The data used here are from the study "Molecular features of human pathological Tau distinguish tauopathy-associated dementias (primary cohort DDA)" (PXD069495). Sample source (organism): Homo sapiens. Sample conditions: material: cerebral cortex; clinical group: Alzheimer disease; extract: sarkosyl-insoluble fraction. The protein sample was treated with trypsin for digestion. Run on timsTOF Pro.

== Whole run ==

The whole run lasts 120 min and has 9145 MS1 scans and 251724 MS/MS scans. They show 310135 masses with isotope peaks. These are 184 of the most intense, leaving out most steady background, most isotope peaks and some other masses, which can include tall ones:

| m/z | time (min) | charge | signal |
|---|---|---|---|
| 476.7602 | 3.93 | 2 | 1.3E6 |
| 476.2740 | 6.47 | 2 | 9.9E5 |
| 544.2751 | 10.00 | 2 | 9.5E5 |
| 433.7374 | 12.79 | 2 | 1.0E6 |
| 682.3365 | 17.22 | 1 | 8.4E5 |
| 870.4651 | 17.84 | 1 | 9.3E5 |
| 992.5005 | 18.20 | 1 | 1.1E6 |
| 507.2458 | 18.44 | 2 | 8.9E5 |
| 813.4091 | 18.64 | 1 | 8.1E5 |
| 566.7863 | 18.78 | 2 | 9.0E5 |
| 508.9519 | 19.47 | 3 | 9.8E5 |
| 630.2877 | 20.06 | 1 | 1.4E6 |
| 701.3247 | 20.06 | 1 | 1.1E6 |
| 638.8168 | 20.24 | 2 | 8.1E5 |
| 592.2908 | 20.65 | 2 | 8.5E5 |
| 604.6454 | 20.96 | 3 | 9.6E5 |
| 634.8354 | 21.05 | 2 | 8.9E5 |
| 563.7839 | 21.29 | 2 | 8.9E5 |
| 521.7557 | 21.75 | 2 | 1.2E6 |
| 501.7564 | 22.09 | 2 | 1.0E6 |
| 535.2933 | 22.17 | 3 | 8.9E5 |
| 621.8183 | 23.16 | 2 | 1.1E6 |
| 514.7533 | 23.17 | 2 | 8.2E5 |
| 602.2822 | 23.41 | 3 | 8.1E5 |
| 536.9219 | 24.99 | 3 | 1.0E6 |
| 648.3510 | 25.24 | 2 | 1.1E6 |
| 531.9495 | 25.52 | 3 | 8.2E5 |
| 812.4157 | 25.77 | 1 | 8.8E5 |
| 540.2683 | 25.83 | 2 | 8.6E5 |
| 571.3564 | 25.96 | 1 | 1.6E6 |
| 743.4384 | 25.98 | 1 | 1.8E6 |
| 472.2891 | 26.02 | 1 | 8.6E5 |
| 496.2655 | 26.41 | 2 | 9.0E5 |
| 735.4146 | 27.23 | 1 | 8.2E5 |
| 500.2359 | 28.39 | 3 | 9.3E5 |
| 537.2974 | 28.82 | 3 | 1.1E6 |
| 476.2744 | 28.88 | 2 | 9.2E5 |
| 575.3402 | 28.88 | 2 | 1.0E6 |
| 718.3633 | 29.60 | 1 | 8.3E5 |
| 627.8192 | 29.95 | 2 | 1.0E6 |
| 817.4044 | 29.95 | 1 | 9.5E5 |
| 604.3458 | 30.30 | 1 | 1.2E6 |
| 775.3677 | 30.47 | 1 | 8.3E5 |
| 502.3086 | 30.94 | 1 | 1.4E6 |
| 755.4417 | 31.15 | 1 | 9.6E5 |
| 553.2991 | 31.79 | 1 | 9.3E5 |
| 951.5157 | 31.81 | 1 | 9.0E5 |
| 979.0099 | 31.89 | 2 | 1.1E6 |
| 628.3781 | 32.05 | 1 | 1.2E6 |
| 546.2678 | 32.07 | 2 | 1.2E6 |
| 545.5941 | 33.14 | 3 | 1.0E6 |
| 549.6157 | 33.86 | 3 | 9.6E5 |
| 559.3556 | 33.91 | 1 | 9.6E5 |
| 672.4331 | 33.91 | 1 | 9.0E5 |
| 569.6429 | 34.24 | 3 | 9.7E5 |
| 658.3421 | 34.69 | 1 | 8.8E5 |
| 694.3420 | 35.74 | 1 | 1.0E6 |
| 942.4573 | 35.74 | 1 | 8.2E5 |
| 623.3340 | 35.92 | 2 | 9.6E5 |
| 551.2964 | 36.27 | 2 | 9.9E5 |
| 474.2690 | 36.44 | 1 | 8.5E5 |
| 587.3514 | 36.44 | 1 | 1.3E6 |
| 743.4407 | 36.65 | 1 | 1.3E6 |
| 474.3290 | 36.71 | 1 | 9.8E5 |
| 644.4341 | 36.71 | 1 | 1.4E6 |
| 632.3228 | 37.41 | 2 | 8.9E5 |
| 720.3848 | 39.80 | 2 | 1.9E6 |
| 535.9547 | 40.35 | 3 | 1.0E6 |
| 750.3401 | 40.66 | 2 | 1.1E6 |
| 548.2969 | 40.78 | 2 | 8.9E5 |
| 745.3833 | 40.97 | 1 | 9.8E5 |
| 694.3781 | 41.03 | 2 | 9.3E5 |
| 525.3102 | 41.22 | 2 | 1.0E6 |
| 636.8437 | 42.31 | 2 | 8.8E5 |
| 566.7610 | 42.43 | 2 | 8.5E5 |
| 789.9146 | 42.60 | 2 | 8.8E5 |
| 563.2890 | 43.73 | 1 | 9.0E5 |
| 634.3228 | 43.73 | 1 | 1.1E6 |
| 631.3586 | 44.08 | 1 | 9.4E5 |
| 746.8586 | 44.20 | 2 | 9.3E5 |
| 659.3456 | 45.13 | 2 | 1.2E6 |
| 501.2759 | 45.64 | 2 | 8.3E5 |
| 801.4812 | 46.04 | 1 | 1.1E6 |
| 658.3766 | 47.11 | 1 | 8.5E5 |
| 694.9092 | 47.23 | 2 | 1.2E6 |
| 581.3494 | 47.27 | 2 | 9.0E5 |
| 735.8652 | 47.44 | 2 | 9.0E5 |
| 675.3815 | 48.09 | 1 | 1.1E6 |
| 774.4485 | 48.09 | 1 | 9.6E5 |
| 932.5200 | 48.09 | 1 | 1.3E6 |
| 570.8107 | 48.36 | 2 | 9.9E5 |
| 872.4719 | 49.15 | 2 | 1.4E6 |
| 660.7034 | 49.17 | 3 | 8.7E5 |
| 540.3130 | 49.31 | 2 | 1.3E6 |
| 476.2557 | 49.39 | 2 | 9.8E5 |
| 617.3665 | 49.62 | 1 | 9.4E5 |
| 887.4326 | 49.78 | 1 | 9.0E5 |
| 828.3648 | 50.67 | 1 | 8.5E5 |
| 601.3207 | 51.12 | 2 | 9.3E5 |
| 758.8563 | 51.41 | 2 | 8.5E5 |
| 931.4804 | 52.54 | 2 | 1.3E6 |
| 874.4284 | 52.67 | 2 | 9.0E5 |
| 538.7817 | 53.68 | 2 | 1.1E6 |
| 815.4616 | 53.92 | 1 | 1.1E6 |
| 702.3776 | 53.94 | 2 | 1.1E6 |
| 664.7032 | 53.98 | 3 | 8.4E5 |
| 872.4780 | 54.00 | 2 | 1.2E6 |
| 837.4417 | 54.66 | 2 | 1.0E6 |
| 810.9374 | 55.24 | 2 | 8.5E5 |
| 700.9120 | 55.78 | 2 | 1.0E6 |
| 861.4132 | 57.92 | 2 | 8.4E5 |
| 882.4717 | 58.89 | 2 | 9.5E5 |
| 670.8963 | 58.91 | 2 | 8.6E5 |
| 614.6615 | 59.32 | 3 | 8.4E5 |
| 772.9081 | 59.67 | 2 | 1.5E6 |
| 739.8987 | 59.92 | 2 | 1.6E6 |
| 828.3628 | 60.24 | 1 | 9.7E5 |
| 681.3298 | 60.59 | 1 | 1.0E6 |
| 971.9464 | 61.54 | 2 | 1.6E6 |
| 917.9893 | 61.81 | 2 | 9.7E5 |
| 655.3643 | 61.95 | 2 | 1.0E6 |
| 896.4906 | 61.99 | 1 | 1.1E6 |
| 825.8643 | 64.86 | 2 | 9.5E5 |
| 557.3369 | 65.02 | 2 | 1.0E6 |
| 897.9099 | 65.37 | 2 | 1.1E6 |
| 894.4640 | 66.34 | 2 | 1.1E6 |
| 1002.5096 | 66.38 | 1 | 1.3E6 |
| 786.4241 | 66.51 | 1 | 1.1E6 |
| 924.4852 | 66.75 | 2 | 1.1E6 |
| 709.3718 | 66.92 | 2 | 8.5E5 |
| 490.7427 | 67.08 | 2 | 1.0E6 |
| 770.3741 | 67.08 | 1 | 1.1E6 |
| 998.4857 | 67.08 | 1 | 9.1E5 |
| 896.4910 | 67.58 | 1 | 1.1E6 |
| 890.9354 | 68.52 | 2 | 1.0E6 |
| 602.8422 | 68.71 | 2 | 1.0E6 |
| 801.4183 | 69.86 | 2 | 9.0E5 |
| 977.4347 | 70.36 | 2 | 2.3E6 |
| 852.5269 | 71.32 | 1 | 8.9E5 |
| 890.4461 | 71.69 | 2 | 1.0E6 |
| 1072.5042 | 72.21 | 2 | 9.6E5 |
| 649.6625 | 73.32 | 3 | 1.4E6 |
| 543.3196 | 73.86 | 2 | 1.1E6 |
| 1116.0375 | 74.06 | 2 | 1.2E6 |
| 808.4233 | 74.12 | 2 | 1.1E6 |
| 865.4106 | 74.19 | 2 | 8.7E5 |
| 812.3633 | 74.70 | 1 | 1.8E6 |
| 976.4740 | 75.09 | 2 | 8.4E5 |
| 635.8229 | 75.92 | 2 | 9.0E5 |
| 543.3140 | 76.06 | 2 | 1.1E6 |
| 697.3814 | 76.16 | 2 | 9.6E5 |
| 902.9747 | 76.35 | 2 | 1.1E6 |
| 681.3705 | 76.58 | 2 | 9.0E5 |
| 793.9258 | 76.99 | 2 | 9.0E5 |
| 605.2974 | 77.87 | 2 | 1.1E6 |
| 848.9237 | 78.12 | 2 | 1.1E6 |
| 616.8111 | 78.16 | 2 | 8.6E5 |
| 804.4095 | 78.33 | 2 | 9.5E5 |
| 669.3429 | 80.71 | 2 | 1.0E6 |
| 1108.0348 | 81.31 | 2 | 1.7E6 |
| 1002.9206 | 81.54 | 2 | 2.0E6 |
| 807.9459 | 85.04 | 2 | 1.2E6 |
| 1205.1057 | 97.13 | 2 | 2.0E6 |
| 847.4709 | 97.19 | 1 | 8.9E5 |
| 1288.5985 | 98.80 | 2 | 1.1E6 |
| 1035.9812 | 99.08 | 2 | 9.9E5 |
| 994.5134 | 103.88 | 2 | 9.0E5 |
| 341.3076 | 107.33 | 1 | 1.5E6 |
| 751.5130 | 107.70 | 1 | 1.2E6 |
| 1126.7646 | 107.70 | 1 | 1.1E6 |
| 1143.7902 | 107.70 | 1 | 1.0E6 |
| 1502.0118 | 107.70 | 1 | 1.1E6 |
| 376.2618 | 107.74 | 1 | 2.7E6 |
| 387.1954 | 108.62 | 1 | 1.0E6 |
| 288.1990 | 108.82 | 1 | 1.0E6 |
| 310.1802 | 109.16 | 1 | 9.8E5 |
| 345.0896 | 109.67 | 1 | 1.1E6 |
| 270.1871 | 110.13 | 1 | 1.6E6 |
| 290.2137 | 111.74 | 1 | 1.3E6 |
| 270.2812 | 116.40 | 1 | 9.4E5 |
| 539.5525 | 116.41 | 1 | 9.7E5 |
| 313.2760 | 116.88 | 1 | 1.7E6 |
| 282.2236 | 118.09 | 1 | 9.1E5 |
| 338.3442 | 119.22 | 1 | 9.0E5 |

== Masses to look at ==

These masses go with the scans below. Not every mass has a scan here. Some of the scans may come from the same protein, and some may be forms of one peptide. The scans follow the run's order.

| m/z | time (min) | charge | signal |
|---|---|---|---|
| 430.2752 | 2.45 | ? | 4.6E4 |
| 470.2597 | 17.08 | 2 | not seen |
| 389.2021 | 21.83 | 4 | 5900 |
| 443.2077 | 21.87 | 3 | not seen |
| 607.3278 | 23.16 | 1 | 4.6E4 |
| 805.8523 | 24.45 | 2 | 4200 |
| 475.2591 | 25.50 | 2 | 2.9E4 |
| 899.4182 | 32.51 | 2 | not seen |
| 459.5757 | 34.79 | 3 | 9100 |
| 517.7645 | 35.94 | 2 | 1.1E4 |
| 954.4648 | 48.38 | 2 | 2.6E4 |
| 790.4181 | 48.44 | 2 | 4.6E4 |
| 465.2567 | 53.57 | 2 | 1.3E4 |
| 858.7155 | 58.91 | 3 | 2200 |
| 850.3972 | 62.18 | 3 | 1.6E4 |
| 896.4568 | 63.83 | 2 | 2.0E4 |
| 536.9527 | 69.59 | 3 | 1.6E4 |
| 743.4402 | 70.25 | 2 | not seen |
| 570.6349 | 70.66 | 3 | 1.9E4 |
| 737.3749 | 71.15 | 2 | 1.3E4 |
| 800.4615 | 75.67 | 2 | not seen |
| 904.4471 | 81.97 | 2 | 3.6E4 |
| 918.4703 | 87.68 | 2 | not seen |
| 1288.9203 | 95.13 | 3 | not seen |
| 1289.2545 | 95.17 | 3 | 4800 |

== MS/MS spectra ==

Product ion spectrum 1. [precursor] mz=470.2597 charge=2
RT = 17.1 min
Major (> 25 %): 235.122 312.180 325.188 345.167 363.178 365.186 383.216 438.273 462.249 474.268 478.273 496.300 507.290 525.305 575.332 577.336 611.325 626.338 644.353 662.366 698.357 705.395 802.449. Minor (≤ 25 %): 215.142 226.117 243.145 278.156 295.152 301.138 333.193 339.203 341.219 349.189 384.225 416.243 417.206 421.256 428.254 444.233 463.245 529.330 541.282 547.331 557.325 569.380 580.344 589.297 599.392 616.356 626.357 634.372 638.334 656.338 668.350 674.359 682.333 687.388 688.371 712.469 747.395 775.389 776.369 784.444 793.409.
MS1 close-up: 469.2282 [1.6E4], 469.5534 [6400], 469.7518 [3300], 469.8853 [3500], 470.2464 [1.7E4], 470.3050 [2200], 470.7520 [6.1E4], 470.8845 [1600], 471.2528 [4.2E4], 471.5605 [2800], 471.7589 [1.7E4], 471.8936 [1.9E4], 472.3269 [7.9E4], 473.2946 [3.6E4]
Top candidate: HPQVLSMK
Confidence in the match: confident, 99%
Also possible: none in contention
Assignments: 278.156 is y2, 365.186 is y3, 478.273 is y4, 577.336 is y5, 705.395 is y6, 802.449 is y7, 235.122 is b2, 363.178 is b3, 462.249 is b4, 575.332 is b5, 662.366 is b6, 793.409 is b7, 687.388 is y6-H2O, 688.371 is y6-NH3, 784.444 is y7-H2O, 345.167 is b3-H2O, 444.233 is b4-H2O, 557.325 is b5-H2O, 644.353 is b6-H2O, 775.389 is b7-H2O, 776.369 is b7-NH3, 634.372 is a6, 325.188 is internal PQV, 341.219 is internal QVL, 428.254 is internal QVLS, 438.273 is internal PQVL, 525.305 is internal PQVLS

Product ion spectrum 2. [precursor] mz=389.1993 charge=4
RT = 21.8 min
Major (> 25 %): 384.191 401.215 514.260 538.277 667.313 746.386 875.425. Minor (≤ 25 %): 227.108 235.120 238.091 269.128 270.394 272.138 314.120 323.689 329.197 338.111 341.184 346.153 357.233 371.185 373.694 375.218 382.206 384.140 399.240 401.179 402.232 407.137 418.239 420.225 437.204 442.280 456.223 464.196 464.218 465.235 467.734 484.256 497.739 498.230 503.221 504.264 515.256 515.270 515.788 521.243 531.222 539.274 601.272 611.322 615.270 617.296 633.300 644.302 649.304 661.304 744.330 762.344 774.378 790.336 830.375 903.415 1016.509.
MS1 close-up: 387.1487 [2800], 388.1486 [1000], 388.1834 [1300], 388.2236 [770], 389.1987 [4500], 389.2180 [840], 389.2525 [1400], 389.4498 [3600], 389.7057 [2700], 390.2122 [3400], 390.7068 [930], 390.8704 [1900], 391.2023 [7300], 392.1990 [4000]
Top candidate: LIERDPYEHPER
Confidence in the match: fairly confident, 90%
Also possible: none in contention
Assignments: 401.215 is y3, 538.277 is y4, 667.313 is y5, 830.375 is y6, 464.218 is y7(2+), 1016.509 is b8, 384.191 is y3-NH3, 521.243 is y4-NH3, 649.304 is y5-H2O, 617.296 is b10-NH3(2+), 401.179 is internal ERD, 498.230 is internal ERDP, 514.260 is internal IERD

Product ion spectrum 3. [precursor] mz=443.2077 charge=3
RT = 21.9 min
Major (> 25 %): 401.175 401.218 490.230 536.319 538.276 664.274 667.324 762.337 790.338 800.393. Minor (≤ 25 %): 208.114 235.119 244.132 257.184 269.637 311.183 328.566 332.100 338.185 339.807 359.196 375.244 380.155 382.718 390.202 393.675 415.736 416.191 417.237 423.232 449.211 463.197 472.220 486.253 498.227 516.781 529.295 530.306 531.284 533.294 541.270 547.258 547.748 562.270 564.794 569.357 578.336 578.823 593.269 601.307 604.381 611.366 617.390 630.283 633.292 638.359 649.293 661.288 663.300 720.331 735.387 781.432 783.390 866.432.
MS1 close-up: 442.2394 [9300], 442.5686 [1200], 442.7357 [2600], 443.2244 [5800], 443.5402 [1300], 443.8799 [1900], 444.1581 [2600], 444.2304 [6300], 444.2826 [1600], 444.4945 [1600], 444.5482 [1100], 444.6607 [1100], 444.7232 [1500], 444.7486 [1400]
Against scan 2, this peptide measures about 226.17 Da lighter. Recurring here: that scan's y3, y4 and y5. Shifted by that mass: that scan's b8 to 790.338 (b6 here).
Top candidate: ERDPYEHPER
Confidence in the match: fairly confident, 95%
Also possible: none in contention
Assignments: 401.218 is y3, 538.276 is y4, 269.637 is y4(2+), 667.324 is y5, 401.175 is b3, 498.227 is b4, 661.288 is b5, 790.338 is b6, 649.293 is y5-H2O, 633.292 is a5, 762.337 is a6

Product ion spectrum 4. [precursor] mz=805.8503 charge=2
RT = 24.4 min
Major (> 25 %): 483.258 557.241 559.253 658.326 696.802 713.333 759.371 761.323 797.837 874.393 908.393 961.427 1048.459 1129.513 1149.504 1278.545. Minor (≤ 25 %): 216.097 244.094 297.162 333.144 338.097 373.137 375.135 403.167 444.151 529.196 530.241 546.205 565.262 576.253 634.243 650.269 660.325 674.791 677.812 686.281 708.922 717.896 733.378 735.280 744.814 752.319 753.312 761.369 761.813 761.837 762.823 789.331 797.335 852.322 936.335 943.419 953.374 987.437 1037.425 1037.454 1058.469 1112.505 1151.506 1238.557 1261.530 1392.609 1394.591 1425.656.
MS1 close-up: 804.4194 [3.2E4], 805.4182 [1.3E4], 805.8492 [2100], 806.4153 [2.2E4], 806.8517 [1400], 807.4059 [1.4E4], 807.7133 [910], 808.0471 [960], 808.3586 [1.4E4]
Top candidate: KPDSMVTN(+0.98)SSTENEA
Confidence in the match: confident, 99%
Also possible: none in contention
Assignments: 333.144 is y3, 650.269 is y6, 852.322 is y8, 953.374 is y9, 559.253 is b5, 658.326 is b6, 759.371 is b7, 874.393 is b8, 961.427 is b9, 1048.459 is b10, 1149.504 is b11, 1278.545 is b12, 1392.609 is b13, 696.802 is b13(2+), 761.323 is b14(2+), 546.205 is y5-NH3, 936.335 is y9-NH3, 943.419 is b9-H2O, 1261.530 is b12-NH3, 752.319 is b14-H2O(2+), 797.335 is p-NH3(2+), 216.097 is internal EN-CO, 244.094 is internal EN, 373.137 is internal ENE

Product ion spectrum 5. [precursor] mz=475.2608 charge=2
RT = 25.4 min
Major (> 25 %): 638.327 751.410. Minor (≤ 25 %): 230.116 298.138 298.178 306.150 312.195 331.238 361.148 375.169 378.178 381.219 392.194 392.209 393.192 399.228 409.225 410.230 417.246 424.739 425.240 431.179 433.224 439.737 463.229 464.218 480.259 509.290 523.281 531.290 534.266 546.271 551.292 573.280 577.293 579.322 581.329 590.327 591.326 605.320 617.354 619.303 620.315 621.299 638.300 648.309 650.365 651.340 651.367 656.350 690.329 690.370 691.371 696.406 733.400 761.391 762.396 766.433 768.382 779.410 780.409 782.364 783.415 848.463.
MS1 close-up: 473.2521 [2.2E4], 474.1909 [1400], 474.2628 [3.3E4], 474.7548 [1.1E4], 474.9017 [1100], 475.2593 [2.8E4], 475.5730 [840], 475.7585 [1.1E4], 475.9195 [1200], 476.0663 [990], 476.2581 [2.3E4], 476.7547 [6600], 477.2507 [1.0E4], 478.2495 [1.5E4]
Top candidate: TPISAAYAR
Confidence in the match: confident, 99%
Also possible: none in contention
Assignments: 409.225 is y3, 480.259 is y4, 551.292 is y5, 638.327 is y6, 751.410 is y7, 848.463 is y8, 424.739 is y8(2+), 312.195 is b3, 399.228 is b4, 392.194 is y3-NH3, 463.229 is y4-NH3, 534.266 is y5-NH3, 620.315 is y6-H2O, 621.299 is y6-NH3, 733.400 is y7-H2O, 381.219 is b4-H2O, 523.281 is b6-H2O, 230.116 is internal SAA, 298.178 is internal PIS

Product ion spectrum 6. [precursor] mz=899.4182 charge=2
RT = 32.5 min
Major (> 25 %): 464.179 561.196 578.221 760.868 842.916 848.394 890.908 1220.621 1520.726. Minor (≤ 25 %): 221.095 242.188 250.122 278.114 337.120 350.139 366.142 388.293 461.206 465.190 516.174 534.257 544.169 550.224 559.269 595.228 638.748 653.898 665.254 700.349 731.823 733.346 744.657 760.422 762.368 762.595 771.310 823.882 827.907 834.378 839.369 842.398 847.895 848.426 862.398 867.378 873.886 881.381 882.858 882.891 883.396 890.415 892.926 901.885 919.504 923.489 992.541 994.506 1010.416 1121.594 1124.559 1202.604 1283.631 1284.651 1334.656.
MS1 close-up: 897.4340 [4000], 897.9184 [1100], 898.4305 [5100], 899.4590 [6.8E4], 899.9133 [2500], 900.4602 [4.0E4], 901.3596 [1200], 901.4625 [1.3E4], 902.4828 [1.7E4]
Top candidate: NYGENPEAYNEELKK
Confidence in the match: confident, 99%
Also possible: none in contention
Assignments: 388.293 is y3, 760.422 is y6, 923.489 is y7, 1220.621 is y10, 1334.656 is y11, 1520.726 is y13, 760.868 is y13(2+), 842.398 is y14(2+), 278.114 is b2, 464.179 is b4, 578.221 is b5, 1202.604 is y10-H2O, 561.196 is b5-NH3, 250.122 is a2, 550.224 is a5, 890.415 is p-H2O(2+), 890.908 is p-NH3(2+), 221.095 is internal YG, 242.188 is internal LK, 461.206 is internal PEAY

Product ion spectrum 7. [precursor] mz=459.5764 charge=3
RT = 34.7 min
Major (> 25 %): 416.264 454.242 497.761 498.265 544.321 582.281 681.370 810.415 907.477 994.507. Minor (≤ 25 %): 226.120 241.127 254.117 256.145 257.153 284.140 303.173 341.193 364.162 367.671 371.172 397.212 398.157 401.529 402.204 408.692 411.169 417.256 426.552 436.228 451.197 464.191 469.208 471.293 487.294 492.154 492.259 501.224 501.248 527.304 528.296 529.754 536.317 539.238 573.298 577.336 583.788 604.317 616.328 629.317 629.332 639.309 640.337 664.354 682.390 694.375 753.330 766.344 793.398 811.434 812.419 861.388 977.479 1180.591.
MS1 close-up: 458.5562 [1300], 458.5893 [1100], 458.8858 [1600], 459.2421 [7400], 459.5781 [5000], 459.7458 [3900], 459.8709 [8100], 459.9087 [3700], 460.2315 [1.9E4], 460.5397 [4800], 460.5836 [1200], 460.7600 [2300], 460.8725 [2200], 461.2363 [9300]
Top candidate: VPWSPEHQLQR
Confidence in the match: confident, 99%
Also possible: none in contention
Assignments: 303.173 is y2, 416.264 is y3, 544.321 is y4, 681.370 is y5, 341.193 is y5(2+), 810.415 is y6, 907.477 is y7, 454.242 is y7(2+), 994.507 is y8, 497.761 is y8(2+), 1180.591 is y9, 426.552 is y10(3+), 527.304 is y4-NH3, 664.354 is y5-NH3, 793.398 is y6-NH3, 977.479 is y8-NH3, 582.281 is y9-NH3(2+), 256.145 is internal PW-CO, 284.140 is internal PW, 364.162 is internal PEH, 371.172 is internal PWS, 451.197 is internal SPEH, 498.265 is y8(2+) M+1

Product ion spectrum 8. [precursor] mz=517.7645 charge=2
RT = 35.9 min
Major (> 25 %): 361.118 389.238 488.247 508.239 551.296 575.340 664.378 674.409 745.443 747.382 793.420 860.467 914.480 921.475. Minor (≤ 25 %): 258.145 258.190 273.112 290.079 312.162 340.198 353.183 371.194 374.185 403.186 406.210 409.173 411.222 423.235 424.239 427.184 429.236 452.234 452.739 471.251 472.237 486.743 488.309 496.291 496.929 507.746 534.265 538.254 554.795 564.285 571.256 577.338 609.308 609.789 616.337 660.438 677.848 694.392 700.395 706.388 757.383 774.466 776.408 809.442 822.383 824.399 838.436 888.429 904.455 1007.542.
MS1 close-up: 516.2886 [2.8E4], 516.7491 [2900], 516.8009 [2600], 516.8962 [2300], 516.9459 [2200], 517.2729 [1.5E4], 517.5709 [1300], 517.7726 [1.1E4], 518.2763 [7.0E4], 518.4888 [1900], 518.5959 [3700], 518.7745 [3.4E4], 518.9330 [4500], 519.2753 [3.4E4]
Top candidate: C(+71.04)DAVSVLEK
Confidence in the match: confident, 99%
Also possible: none in contention
Assignments: 389.238 is y3, 488.309 is y4, 575.340 is y5, 674.409 is y6, 745.443 is y7, 860.467 is y8, 290.079 is b2, 361.118 is b3, 888.429 is b8, 258.145 is y2-H2O, 429.236 is internal SVLE

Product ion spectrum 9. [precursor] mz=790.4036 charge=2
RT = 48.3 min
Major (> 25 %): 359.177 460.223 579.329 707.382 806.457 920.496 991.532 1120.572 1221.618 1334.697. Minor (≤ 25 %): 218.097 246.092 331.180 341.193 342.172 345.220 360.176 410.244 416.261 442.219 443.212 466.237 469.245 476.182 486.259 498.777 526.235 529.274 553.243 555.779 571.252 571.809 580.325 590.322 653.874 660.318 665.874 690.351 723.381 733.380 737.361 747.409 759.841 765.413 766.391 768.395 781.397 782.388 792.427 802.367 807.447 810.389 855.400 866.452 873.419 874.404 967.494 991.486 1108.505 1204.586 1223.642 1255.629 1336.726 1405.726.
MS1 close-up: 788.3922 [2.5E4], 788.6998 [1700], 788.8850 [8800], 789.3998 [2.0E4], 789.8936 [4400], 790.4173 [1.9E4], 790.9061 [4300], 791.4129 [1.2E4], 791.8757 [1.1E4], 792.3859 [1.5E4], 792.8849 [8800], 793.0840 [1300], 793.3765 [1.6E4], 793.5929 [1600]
Top candidate: C(+71.04)ALTEANVQYAAVR
Confidence in the match: confident, 99%
Also possible: none in contention
Assignments: 345.220 is y3, 416.261 is y4, 579.329 is y5, 707.382 is y6, 806.457 is y7, 920.496 is y8, 991.532 is y9, 1120.572 is y10, 1221.618 is y11, 1334.697 is y12, 1405.726 is y13, 246.092 is b2, 359.177 is b3, 460.223 is b4, 873.419 is b8, 690.351 is y6-NH3, 1204.586 is y11-NH3, 442.219 is b4-H2O, 571.252 is b5-H2O, 855.400 is b8-H2O, 218.097 is a2, 331.180 is a3, 781.397 is p-H2O(2+)

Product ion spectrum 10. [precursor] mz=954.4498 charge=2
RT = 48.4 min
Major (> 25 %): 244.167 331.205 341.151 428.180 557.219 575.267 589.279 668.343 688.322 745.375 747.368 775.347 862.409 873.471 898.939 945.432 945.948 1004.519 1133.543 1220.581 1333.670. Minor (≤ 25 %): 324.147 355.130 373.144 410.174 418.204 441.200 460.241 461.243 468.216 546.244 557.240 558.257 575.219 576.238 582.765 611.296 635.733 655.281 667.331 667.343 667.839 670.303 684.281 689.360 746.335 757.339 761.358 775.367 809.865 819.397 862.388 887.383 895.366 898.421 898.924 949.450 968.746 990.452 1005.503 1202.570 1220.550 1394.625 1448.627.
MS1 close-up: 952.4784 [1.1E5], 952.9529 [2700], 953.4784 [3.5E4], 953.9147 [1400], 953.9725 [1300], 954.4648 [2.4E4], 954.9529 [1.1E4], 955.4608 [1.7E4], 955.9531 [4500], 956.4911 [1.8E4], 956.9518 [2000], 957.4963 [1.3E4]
Top candidate: (+42.01)-AASSSEISEMKGVEESPK
Confidence in the match: confident, 99%
Also possible: none in contention
Assignments: 244.167 is y2, 460.241 is y4, 589.279 is y5, 745.375 is y7, 873.471 is y8, 1004.519 is y9, 1133.543 is y10, 1220.581 is y11, 1333.670 is y12, 667.331 is y12(2+), 775.367 is y14(2+), 862.409 is y16(2+), 688.322 is b7, 775.347 is b8, 1220.550 is b12, 1202.570 is y11-H2O, 341.151 is b4-H2O, 428.180 is b5-H2O, 557.219 is b6-H2O, 670.303 is b7-H2O, 757.339 is b8-H2O, 945.432 is p-H2O(2+), 945.948 is p-NH3(2+), 667.839 is y12(2+) M+1

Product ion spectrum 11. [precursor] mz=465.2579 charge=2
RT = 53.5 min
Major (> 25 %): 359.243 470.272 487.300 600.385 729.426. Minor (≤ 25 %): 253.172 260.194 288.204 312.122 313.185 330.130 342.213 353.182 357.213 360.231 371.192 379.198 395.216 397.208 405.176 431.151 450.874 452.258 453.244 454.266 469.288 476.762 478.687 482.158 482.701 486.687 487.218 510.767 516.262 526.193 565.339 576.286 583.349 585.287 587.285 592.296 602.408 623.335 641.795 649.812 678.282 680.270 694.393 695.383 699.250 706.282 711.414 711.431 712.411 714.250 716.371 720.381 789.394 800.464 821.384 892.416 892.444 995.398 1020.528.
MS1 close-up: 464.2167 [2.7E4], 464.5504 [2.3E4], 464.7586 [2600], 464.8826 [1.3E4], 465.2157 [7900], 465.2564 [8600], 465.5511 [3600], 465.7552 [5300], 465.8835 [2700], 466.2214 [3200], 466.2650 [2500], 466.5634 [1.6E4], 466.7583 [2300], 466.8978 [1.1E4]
Top candidate: no peptide assigned

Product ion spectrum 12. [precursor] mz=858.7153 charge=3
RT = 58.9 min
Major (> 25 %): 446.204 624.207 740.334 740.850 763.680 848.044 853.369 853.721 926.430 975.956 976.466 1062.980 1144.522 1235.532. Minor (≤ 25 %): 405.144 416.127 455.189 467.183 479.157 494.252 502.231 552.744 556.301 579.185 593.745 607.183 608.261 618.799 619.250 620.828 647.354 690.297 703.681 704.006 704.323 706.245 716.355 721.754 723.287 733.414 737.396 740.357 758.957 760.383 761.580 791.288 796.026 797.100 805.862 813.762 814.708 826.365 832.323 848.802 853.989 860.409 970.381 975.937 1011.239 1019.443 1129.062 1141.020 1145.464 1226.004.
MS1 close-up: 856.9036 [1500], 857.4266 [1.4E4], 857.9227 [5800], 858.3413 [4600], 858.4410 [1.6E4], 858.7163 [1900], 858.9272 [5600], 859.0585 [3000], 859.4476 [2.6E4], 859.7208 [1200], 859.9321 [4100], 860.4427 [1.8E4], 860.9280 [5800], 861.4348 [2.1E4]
Top candidate: N(+0.98)GNYC(+71.04)VLQMDQSYKPDENEVR
Confidence in the match: leaning, 80%
Also possible: NGN(+0.98)YC(+71.04)VLQMDQSYKPDENEVR (doubtful, 10%)
Assignments (best match): 618.799 is y10(2+), 740.334 is y12(2+), 805.862 is y13(2+), 926.430 is y15(2+), 975.956 is y16(2+), 1062.980 is y17(2+), 1144.522 is y18(2+), 624.207 is b5, 723.287 is b6, 607.183 is b5-NH3, 706.245 is b6-NH3, 976.466 is y16(2+) M+1

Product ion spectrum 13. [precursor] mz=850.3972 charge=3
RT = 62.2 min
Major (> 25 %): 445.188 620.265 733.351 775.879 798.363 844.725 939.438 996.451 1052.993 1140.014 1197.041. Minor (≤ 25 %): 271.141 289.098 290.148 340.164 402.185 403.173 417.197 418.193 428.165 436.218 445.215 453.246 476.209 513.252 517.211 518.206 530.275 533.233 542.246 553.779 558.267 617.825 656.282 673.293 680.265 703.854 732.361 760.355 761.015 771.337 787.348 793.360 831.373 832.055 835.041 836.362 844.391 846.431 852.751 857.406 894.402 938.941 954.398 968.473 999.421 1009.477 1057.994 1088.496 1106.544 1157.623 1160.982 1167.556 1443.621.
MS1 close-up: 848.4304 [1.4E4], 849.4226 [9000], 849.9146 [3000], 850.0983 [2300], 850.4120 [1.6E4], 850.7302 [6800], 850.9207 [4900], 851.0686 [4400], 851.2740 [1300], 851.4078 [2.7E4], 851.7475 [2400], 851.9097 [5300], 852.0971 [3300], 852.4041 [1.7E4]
Top candidate: GVNC(+71.04)IDYYSGGDKPYLISGADDR
Confidence in the match: confident, 99%
Also possible: none in contention
Assignments: 290.148 is y2, 476.209 is y4, 533.233 is y5, 620.265 is y6, 733.351 is y7, 846.431 is y8, 1106.544 is y10, 553.779 is y10(2+), 617.825 is y11(2+), 703.854 is y13(2+), 732.361 is y14(2+), 775.879 is y15(2+), 857.406 is y16(2+), 938.941 is y17(2+), 996.451 is y18(2+), 1052.993 is y19(2+), 1140.014 is y20(2+), 1197.041 is y21(2+), 798.363 is y21(3+), 271.141 is b3, 445.188 is b4, 558.267 is b5, 673.293 is b6, 836.362 is b7, 999.421 is b8, 1443.621 is b13, 428.165 is b4-NH3, 530.275 is a5, 844.391 is p-H2O(3+), 844.725 is p-NH3(3+), 289.098 is internal NC(+71.04), 517.211 is internal NC(+71.04)ID, 939.438 is y17(2+) M+1

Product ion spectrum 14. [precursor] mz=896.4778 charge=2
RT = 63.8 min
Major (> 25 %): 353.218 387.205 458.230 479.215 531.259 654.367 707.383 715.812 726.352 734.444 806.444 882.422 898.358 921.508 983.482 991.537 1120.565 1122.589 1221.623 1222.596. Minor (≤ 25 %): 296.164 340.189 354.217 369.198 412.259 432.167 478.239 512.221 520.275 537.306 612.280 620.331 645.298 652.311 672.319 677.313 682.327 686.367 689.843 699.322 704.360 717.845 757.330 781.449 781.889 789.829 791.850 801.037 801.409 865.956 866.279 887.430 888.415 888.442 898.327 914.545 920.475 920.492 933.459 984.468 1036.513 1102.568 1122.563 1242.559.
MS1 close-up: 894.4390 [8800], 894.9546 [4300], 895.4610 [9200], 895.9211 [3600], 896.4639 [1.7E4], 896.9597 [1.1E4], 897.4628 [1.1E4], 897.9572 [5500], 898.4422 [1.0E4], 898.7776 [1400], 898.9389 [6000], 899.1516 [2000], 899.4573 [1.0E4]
Compared with scan 9, the neutral mass is about 212.15 Da heavier. The peaks in common include that scan's y6, y7, y8, y9, y10 and y11.
Top candidate: VLC(+71.04)ALTEANVQYAAVR
Confidence in the match: fairly confident, 90%
Also possible: none in contention
Assignments: 707.383 is y6, 806.444 is y7, 920.492 is y8, 991.537 is y9, 1120.565 is y10, 1221.623 is y11, 387.205 is b3, 801.409 is b7, 1102.568 is y10-H2O, 781.889 is y14-NH3(2+), 369.198 is b3-H2O, 654.367 is b6-H2O

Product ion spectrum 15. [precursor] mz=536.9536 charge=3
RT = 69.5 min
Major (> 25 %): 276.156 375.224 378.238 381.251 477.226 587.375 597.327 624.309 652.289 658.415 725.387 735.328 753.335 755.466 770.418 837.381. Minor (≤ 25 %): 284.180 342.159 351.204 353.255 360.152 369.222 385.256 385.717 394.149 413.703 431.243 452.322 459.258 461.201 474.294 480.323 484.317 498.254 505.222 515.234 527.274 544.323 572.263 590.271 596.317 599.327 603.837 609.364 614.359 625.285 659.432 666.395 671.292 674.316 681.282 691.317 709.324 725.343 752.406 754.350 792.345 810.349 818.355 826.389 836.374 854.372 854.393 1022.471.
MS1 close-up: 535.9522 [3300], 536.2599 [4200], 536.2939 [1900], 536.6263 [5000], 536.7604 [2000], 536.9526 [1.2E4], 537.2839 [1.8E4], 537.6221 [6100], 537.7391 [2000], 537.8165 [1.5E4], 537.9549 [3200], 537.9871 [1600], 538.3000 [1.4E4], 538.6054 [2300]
Top candidate: YGFHFTTPALVVEK
Confidence in the match: confident, 99%
Also possible: none in contention
Assignments: 276.156 is y2, 375.224 is y3, 474.294 is y4, 587.375 is y5, 658.415 is y6, 755.466 is y7, 378.238 is y7(2+), 505.222 is b4, 652.289 is b5, 753.335 is b6, 854.393 is b7, 1022.471 is b9, 735.328 is b6-H2O, 836.374 is b7-H2O, 477.226 is a4, 725.343 is a6, 826.389 is a7, 342.159 is internal GFH, 381.251 is internal PALV, 609.364 is internal PALVVE

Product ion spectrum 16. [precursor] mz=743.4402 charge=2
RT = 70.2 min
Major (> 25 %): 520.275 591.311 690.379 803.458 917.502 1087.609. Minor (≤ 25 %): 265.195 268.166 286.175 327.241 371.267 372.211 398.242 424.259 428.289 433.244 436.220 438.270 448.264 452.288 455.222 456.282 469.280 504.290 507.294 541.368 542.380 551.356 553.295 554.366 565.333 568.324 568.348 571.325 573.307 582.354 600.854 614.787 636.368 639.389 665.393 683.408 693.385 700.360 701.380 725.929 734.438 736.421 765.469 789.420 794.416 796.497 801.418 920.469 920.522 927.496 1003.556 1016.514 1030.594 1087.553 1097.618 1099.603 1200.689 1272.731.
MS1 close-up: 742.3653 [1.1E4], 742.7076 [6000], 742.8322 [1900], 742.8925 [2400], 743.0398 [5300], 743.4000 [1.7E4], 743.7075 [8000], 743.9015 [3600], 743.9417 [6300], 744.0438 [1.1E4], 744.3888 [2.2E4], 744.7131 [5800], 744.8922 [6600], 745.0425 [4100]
Top candidate: LTALGLNLVASGGTAK
Confidence in the match: confident, 99%
Also possible: none in contention
Assignments: 433.244 is y5, 520.275 is y6, 591.311 is y7, 690.379 is y8, 803.458 is y9, 917.502 is y10, 1030.594 is y11, 1087.609 is y12, 1200.689 is y13, 600.854 is y13(2+), 636.368 is y14(2+), 286.175 is b3, 456.282 is b5, 683.408 is b7, 796.497 is b8, 573.307 is y7-H2O, 507.294 is y11-NH3(2+), 268.166 is b3-H2O, 438.270 is b5-H2O, 551.356 is b6-H2O, 665.393 is b7-H2O, 428.289 is a5, 734.438 is p-H2O(2+), 398.242 is internal LGLN

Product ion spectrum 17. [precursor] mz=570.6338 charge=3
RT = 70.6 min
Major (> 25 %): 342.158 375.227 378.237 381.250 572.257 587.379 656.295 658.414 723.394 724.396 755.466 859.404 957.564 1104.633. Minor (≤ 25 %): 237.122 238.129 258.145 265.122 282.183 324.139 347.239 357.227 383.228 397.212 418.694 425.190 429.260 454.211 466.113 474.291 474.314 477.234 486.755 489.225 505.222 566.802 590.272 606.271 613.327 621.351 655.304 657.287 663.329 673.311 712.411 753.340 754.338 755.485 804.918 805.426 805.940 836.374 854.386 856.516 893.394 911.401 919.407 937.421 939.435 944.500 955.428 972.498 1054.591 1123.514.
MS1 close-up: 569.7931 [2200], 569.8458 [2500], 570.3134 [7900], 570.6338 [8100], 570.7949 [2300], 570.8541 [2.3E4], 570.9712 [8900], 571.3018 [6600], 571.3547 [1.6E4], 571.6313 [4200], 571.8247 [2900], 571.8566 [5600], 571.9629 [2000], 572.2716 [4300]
Against scan 15, the neutral mass is about 101.04 Da heavier. Recurring here: scan 15's y3, y4, y5, y6, y7 and y7(2+). Moved by the same mass: that scan's b4 to 606.271 (b5 here), b5 to 753.340 (b6 here), b6 to 854.386 (b7 here), b7 to 955.428 (b8 here), b9 to 1123.514 (b10 here).
Top candidate: TYGFHFTTPALVVEK
Confidence in the match: confident, 99%
Also possible: none in contention
Assignments: 375.227 is y3, 474.291 is y4, 587.379 is y5, 658.414 is y6, 755.466 is y7, 378.237 is y7(2+), 856.516 is y8, 957.564 is y9, 1104.633 is y10, 621.351 is y11(2+), 723.394 is y13(2+), 804.918 is y14(2+), 265.122 is b2, 606.271 is b5, 753.340 is b6, 854.386 is b7, 955.428 is b8, 1123.514 is b10, 258.145 is y2-H2O, 836.374 is b7-H2O, 418.694 is b7-H2O(2+), 937.421 is b8-H2O, 237.122 is a2, 282.183 is internal PAL, 342.158 is internal GFH, 381.250 is internal PALV, 383.228 is internal TPAL, 489.225 is internal GFHF, 505.222 is internal YGFH, 805.426 is y14(2+) M+1

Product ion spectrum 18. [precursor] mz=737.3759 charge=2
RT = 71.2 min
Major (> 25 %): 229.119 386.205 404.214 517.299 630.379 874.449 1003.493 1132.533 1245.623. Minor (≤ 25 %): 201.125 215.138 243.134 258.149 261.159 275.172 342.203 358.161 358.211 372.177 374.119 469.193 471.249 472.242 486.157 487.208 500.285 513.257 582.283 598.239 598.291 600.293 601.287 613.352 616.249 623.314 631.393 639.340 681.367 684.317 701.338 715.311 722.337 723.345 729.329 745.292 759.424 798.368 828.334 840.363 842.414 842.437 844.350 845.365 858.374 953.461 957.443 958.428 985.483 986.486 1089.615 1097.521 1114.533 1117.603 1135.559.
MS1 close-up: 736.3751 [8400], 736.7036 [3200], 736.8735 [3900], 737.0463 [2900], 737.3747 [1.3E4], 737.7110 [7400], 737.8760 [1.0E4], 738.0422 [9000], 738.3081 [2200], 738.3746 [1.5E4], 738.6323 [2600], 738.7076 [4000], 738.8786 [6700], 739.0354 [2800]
Top candidate: DLLEEDELLEQK
Confidence in the match: confident, 99%
Also possible: none in contention
Assignments: 275.172 is y2, 404.214 is y3, 517.299 is y4, 630.379 is y5, 759.424 is y6, 874.449 is y7, 1003.493 is y8, 1132.533 is y9, 1245.623 is y10, 623.314 is y10(2+), 229.119 is b2, 342.203 is b3, 471.249 is b4, 600.293 is b5, 715.311 is b6, 844.350 is b7, 957.443 is b8, 386.205 is y3-H2O, 613.352 is y5-NH3, 985.483 is y8-H2O, 1114.533 is y9-H2O, 582.283 is b5-H2O, 201.125 is a2, 215.138 is internal LE-CO, 243.134 is internal LE, 358.161 is internal DEL, 372.177 is internal LEE, 374.119 is internal EED

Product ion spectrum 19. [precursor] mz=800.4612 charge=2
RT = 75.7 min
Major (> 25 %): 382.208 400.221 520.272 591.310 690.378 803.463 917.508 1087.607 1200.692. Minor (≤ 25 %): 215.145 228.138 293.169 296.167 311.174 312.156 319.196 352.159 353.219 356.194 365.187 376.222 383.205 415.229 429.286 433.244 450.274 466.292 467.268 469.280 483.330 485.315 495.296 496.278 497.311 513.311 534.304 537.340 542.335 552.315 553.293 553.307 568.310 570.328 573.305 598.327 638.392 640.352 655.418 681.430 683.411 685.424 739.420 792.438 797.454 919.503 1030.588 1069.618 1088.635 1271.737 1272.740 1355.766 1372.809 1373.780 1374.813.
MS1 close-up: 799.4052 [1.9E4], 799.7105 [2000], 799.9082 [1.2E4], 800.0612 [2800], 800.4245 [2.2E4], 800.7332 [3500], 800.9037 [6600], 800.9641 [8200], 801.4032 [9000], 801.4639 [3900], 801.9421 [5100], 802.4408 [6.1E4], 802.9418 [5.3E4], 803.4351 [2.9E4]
Relative to scan 16, this peptide measures about 114.04 Da heavier. The peaks in common include that scan's y6, y7, y8, y9, y10, y11, y12 and y13. Moved by the same mass: scan 16's b3 to 400.221 (b4 here), b5 to 570.328 (b6 here), b7 to 797.454 (b8 here).
Top candidate: NLTALGLNLVASGGTAK
Confidence in the match: confident, 99%
Also possible: none in contention
Assignments: 319.196 is y3, 376.222 is y4, 433.244 is y5, 520.272 is y6, 591.310 is y7, 690.378 is y8, 803.463 is y9, 917.508 is y10, 1030.588 is y11, 1087.607 is y12, 1200.692 is y13, 1271.737 is y14, 228.138 is b2, 400.221 is b4, 513.311 is b5, 570.328 is b6, 683.411 is b7, 797.454 is b8, 415.229 is y5-H2O, 573.305 is y7-H2O, 1069.618 is y12-H2O, 1355.766 is y15-NH3, 311.174 is b3-H2O, 312.156 is b3-NH3, 382.208 is b4-H2O, 495.296 is b5-H2O, 496.278 is b5-NH3, 552.315 is b6-H2O, 553.293 is b6-NH3, 542.335 is a6, 655.418 is a7, 1272.740 is y14 M+1

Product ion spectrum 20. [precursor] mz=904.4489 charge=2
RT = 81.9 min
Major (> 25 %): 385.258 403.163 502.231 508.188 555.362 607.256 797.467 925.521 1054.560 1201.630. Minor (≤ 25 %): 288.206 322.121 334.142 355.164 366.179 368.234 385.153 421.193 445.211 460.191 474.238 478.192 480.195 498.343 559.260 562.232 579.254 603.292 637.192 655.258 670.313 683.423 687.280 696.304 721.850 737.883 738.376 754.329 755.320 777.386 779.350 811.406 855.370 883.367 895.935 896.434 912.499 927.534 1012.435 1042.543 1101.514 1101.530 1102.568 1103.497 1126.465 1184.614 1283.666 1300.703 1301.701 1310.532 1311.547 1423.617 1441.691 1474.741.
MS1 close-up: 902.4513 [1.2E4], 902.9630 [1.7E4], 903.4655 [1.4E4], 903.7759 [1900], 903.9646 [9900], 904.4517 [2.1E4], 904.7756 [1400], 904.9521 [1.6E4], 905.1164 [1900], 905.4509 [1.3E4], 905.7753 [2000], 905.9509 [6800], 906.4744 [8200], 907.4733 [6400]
Top candidate: DAFC(+71.04)VFEQNQGLPLR
Confidence in the match: confident, 99%
Also possible: none in contention
Assignments: 288.206 is y2, 385.258 is y3, 498.343 is y4, 555.362 is y5, 683.423 is y6, 797.467 is y7, 925.521 is y8, 1054.560 is y9, 1201.630 is y10, 1300.703 is y11, 1474.741 is y12, 737.883 is y12(2+), 811.406 is y13(2+), 334.142 is b3, 508.188 is b4, 607.256 is b5, 754.329 is b6, 883.367 is b7, 1310.532 is b11, 1423.617 is b12, 368.234 is y3-NH3, 1184.614 is y10-NH3, 1283.666 is y11-NH3, 480.195 is a4, 855.370 is a7, 895.935 is p-NH3(2+), 322.121 is internal FC(+71.04), 421.193 is internal FC(+71.04)V, 896.434 is p-NH3(2+) M+1, 1301.701 is y11 M+1, 1311.547 is b11 M+1

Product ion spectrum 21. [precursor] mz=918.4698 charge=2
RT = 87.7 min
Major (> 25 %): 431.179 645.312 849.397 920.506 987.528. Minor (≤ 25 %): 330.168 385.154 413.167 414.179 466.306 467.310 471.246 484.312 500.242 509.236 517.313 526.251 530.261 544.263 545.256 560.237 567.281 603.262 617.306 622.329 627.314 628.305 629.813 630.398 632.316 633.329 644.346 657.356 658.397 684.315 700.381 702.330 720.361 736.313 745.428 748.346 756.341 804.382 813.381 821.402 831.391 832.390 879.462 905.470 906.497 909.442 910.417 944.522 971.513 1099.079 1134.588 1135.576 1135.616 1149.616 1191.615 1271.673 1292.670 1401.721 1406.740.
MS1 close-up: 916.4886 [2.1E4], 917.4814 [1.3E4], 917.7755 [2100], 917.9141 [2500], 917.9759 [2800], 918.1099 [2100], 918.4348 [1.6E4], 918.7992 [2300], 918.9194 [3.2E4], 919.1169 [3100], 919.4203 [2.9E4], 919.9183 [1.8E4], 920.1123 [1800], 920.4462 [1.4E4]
Top candidate: DVSELTGFPEMLGGR(+0.98)VK
Confidence in the match: tentative, 40%
Also possible: none in contention
Assignments: 517.313 is y5, 630.398 is y6, 987.528 is y9, 1134.588 is y10, 1191.615 is y11, 1292.670 is y12, 431.179 is b4, 544.263 is b5, 645.312 is b6, 702.330 is b7, 849.397 is b8, 413.167 is b4-H2O, 526.251 is b5-H2O, 684.315 is b7-H2O, 831.391 is b8-H2O, 821.402 is a8, 909.442 is p-H2O(2+), 330.168 is internal SEL

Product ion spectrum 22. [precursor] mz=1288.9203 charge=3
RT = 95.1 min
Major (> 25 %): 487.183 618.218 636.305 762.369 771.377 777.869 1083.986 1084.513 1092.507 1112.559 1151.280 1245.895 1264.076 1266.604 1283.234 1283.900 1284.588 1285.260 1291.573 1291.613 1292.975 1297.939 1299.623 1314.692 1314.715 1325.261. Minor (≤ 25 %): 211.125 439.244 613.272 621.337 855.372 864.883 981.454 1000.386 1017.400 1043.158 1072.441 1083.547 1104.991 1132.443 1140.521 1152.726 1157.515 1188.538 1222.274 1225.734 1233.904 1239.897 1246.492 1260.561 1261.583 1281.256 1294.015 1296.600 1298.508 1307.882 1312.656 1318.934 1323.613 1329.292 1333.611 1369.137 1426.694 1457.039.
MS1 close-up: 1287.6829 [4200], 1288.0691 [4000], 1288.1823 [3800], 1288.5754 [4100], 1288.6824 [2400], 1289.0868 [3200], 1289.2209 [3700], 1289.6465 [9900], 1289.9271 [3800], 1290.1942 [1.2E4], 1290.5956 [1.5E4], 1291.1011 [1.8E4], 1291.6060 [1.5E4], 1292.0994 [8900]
Top candidate: GDQDAGAC(+71.04)EVNPLAC(+71.04)LPQAAAC(+71.04)APDLPAFSHGGFSHN
Confidence in the match: tentative, 60%
Also possible: none in contention
Assignments: 1157.515 is y11, 487.183 is b5, 1017.400 is b10, 855.372 is y16-H2O(2+), 1000.386 is b10-NH3, 1283.234 is p-NH3(3+)

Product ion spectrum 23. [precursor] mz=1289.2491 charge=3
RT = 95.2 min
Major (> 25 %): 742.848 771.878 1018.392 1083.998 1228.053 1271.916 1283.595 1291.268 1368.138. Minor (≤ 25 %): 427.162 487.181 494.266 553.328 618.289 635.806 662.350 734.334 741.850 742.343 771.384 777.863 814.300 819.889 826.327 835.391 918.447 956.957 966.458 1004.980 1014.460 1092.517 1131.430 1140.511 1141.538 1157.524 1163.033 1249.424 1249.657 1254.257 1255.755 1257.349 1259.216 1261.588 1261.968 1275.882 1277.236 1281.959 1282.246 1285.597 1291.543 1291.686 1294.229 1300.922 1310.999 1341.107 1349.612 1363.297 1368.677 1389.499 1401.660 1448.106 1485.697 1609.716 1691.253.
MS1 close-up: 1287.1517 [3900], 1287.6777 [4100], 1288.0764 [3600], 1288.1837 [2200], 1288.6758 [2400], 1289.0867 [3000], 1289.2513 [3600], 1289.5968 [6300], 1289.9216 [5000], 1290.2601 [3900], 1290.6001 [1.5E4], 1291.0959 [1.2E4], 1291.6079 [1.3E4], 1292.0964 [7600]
Top candidate: GDQDAGAC(+71.04)EVNPLAC(+71.04)LPQ(+0.98)AAAC(+71.04)APDLPAFSHGGFSHN
Confidence in the match: tentative, 50%
Also possible: none in contention
Assignments: 1157.524 is y11, 635.806 is y12(2+), 741.850 is y14(2+), 1083.998 is y21(2+), 1140.511 is y22(2+), 1368.138 is y26(2+), 487.181 is b5, 1131.430 is b11, 1283.595 is p-NH3(3+)

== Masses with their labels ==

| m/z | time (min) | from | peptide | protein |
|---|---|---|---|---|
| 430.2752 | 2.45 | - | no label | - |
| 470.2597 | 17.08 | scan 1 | HPQVLSMK | ATIC |
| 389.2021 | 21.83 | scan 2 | LIERDPYEHPER | PTPN23 |
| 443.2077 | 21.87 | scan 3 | ERDPYEHPER | PTPN23 |
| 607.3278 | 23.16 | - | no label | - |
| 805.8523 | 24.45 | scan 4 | KPDSMVTN(+0.98)SSTENEA | DYNC1LI2 |
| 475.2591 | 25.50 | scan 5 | TPISAAYAR | ATIC |
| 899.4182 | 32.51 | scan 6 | NYGENPEAYNEELKK | PTPN23 |
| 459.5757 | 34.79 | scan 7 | VPWSPEHQLQR | AOC3 |
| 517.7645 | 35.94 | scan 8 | C(+71.04)DAVSVLEK | DYNC1LI2 |
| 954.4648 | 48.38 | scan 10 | (+42.01)-AASSSEISEMKGVEESPK | PRRT2 |
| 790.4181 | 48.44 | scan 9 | C(+71.04)ALTEANVQYAAVR | PTPN23 |
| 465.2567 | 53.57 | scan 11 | no label | - |
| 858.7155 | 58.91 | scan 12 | N(+0.98)GNYC(+71.04)VLQMDQSYKPDENEVR (site uncertain) | ATIC |
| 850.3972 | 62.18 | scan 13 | GVNC(+71.04)IDYYSGGDKPYLISGADDR | COPB2 |
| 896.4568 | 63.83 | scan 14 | VLC(+71.04)ALTEANVQYAAVR | PTPN23 |
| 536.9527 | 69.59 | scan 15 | YGFHFTTPALVVEK | DYNC1LI2 |
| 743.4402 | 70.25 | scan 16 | LTALGLNLVASGGTAK | ATIC |
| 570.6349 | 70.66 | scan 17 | TYGFHFTTPALVVEK | DYNC1LI2 |
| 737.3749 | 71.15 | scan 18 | DLLEEDELLEQK | PTPN23 |
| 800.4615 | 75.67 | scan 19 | NLTALGLNLVASGGTAK | ATIC |
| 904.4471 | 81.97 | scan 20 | DAFC(+71.04)VFEQNQGLPLR | AOC3 |
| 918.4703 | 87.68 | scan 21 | DVSELTGFPEMLGGR(+0.98)VK (only a guess) | ATIC, if the peptide is right |
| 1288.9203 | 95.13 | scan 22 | GDQDAGAC(+71.04)EVNPLAC(+71.04)LPQAAAC(+71.04)APDLPAFSHGGFSHN (uncertain) | AOC3, if the peptide is right |
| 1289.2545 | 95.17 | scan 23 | GDQDAGAC(+71.04)EVNPLAC(+71.04)LPQ(+0.98)AAAC(+71.04)APDLPAFSHGGFSHN (only a guess) | AOC3, if the peptide is right |

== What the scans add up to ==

- Scans 1, 5, 12, 16 and 19: 5 peptides of Bifunctional purine biosynthesis protein ATIC (ATIC, P31939). These scans cover residues 23-39, 297-305, 359-379 and 470-477 of its 592 residues. Scan 21 may belong here too.
- Scans 2, 3, 6, 9, 14 and 18: 6 peptides of Tyrosine-protein phosphatase non-receptor type 23 (PTPN23, Q9H3S7). These scans cover residues 33-47, 461-472, 626-641 and 1159-1170 of its 1636 residues.
- Scans 4, 8, 15 and 17: 4 peptides of Cytoplasmic dynein 1 light intermediate chain 2 (DYNC1LI2, O43237). These scans cover residues 234-242, 291-305 and 478-492 of its 492 residues.
- Scans 7 and 20: 2 peptides of Amine oxidase [copper-containing] 3 (AOC3, Q16853). These scans cover residues 427-441 and 551-561 of its 763 residues. Scans 22 and 23 may belong here too.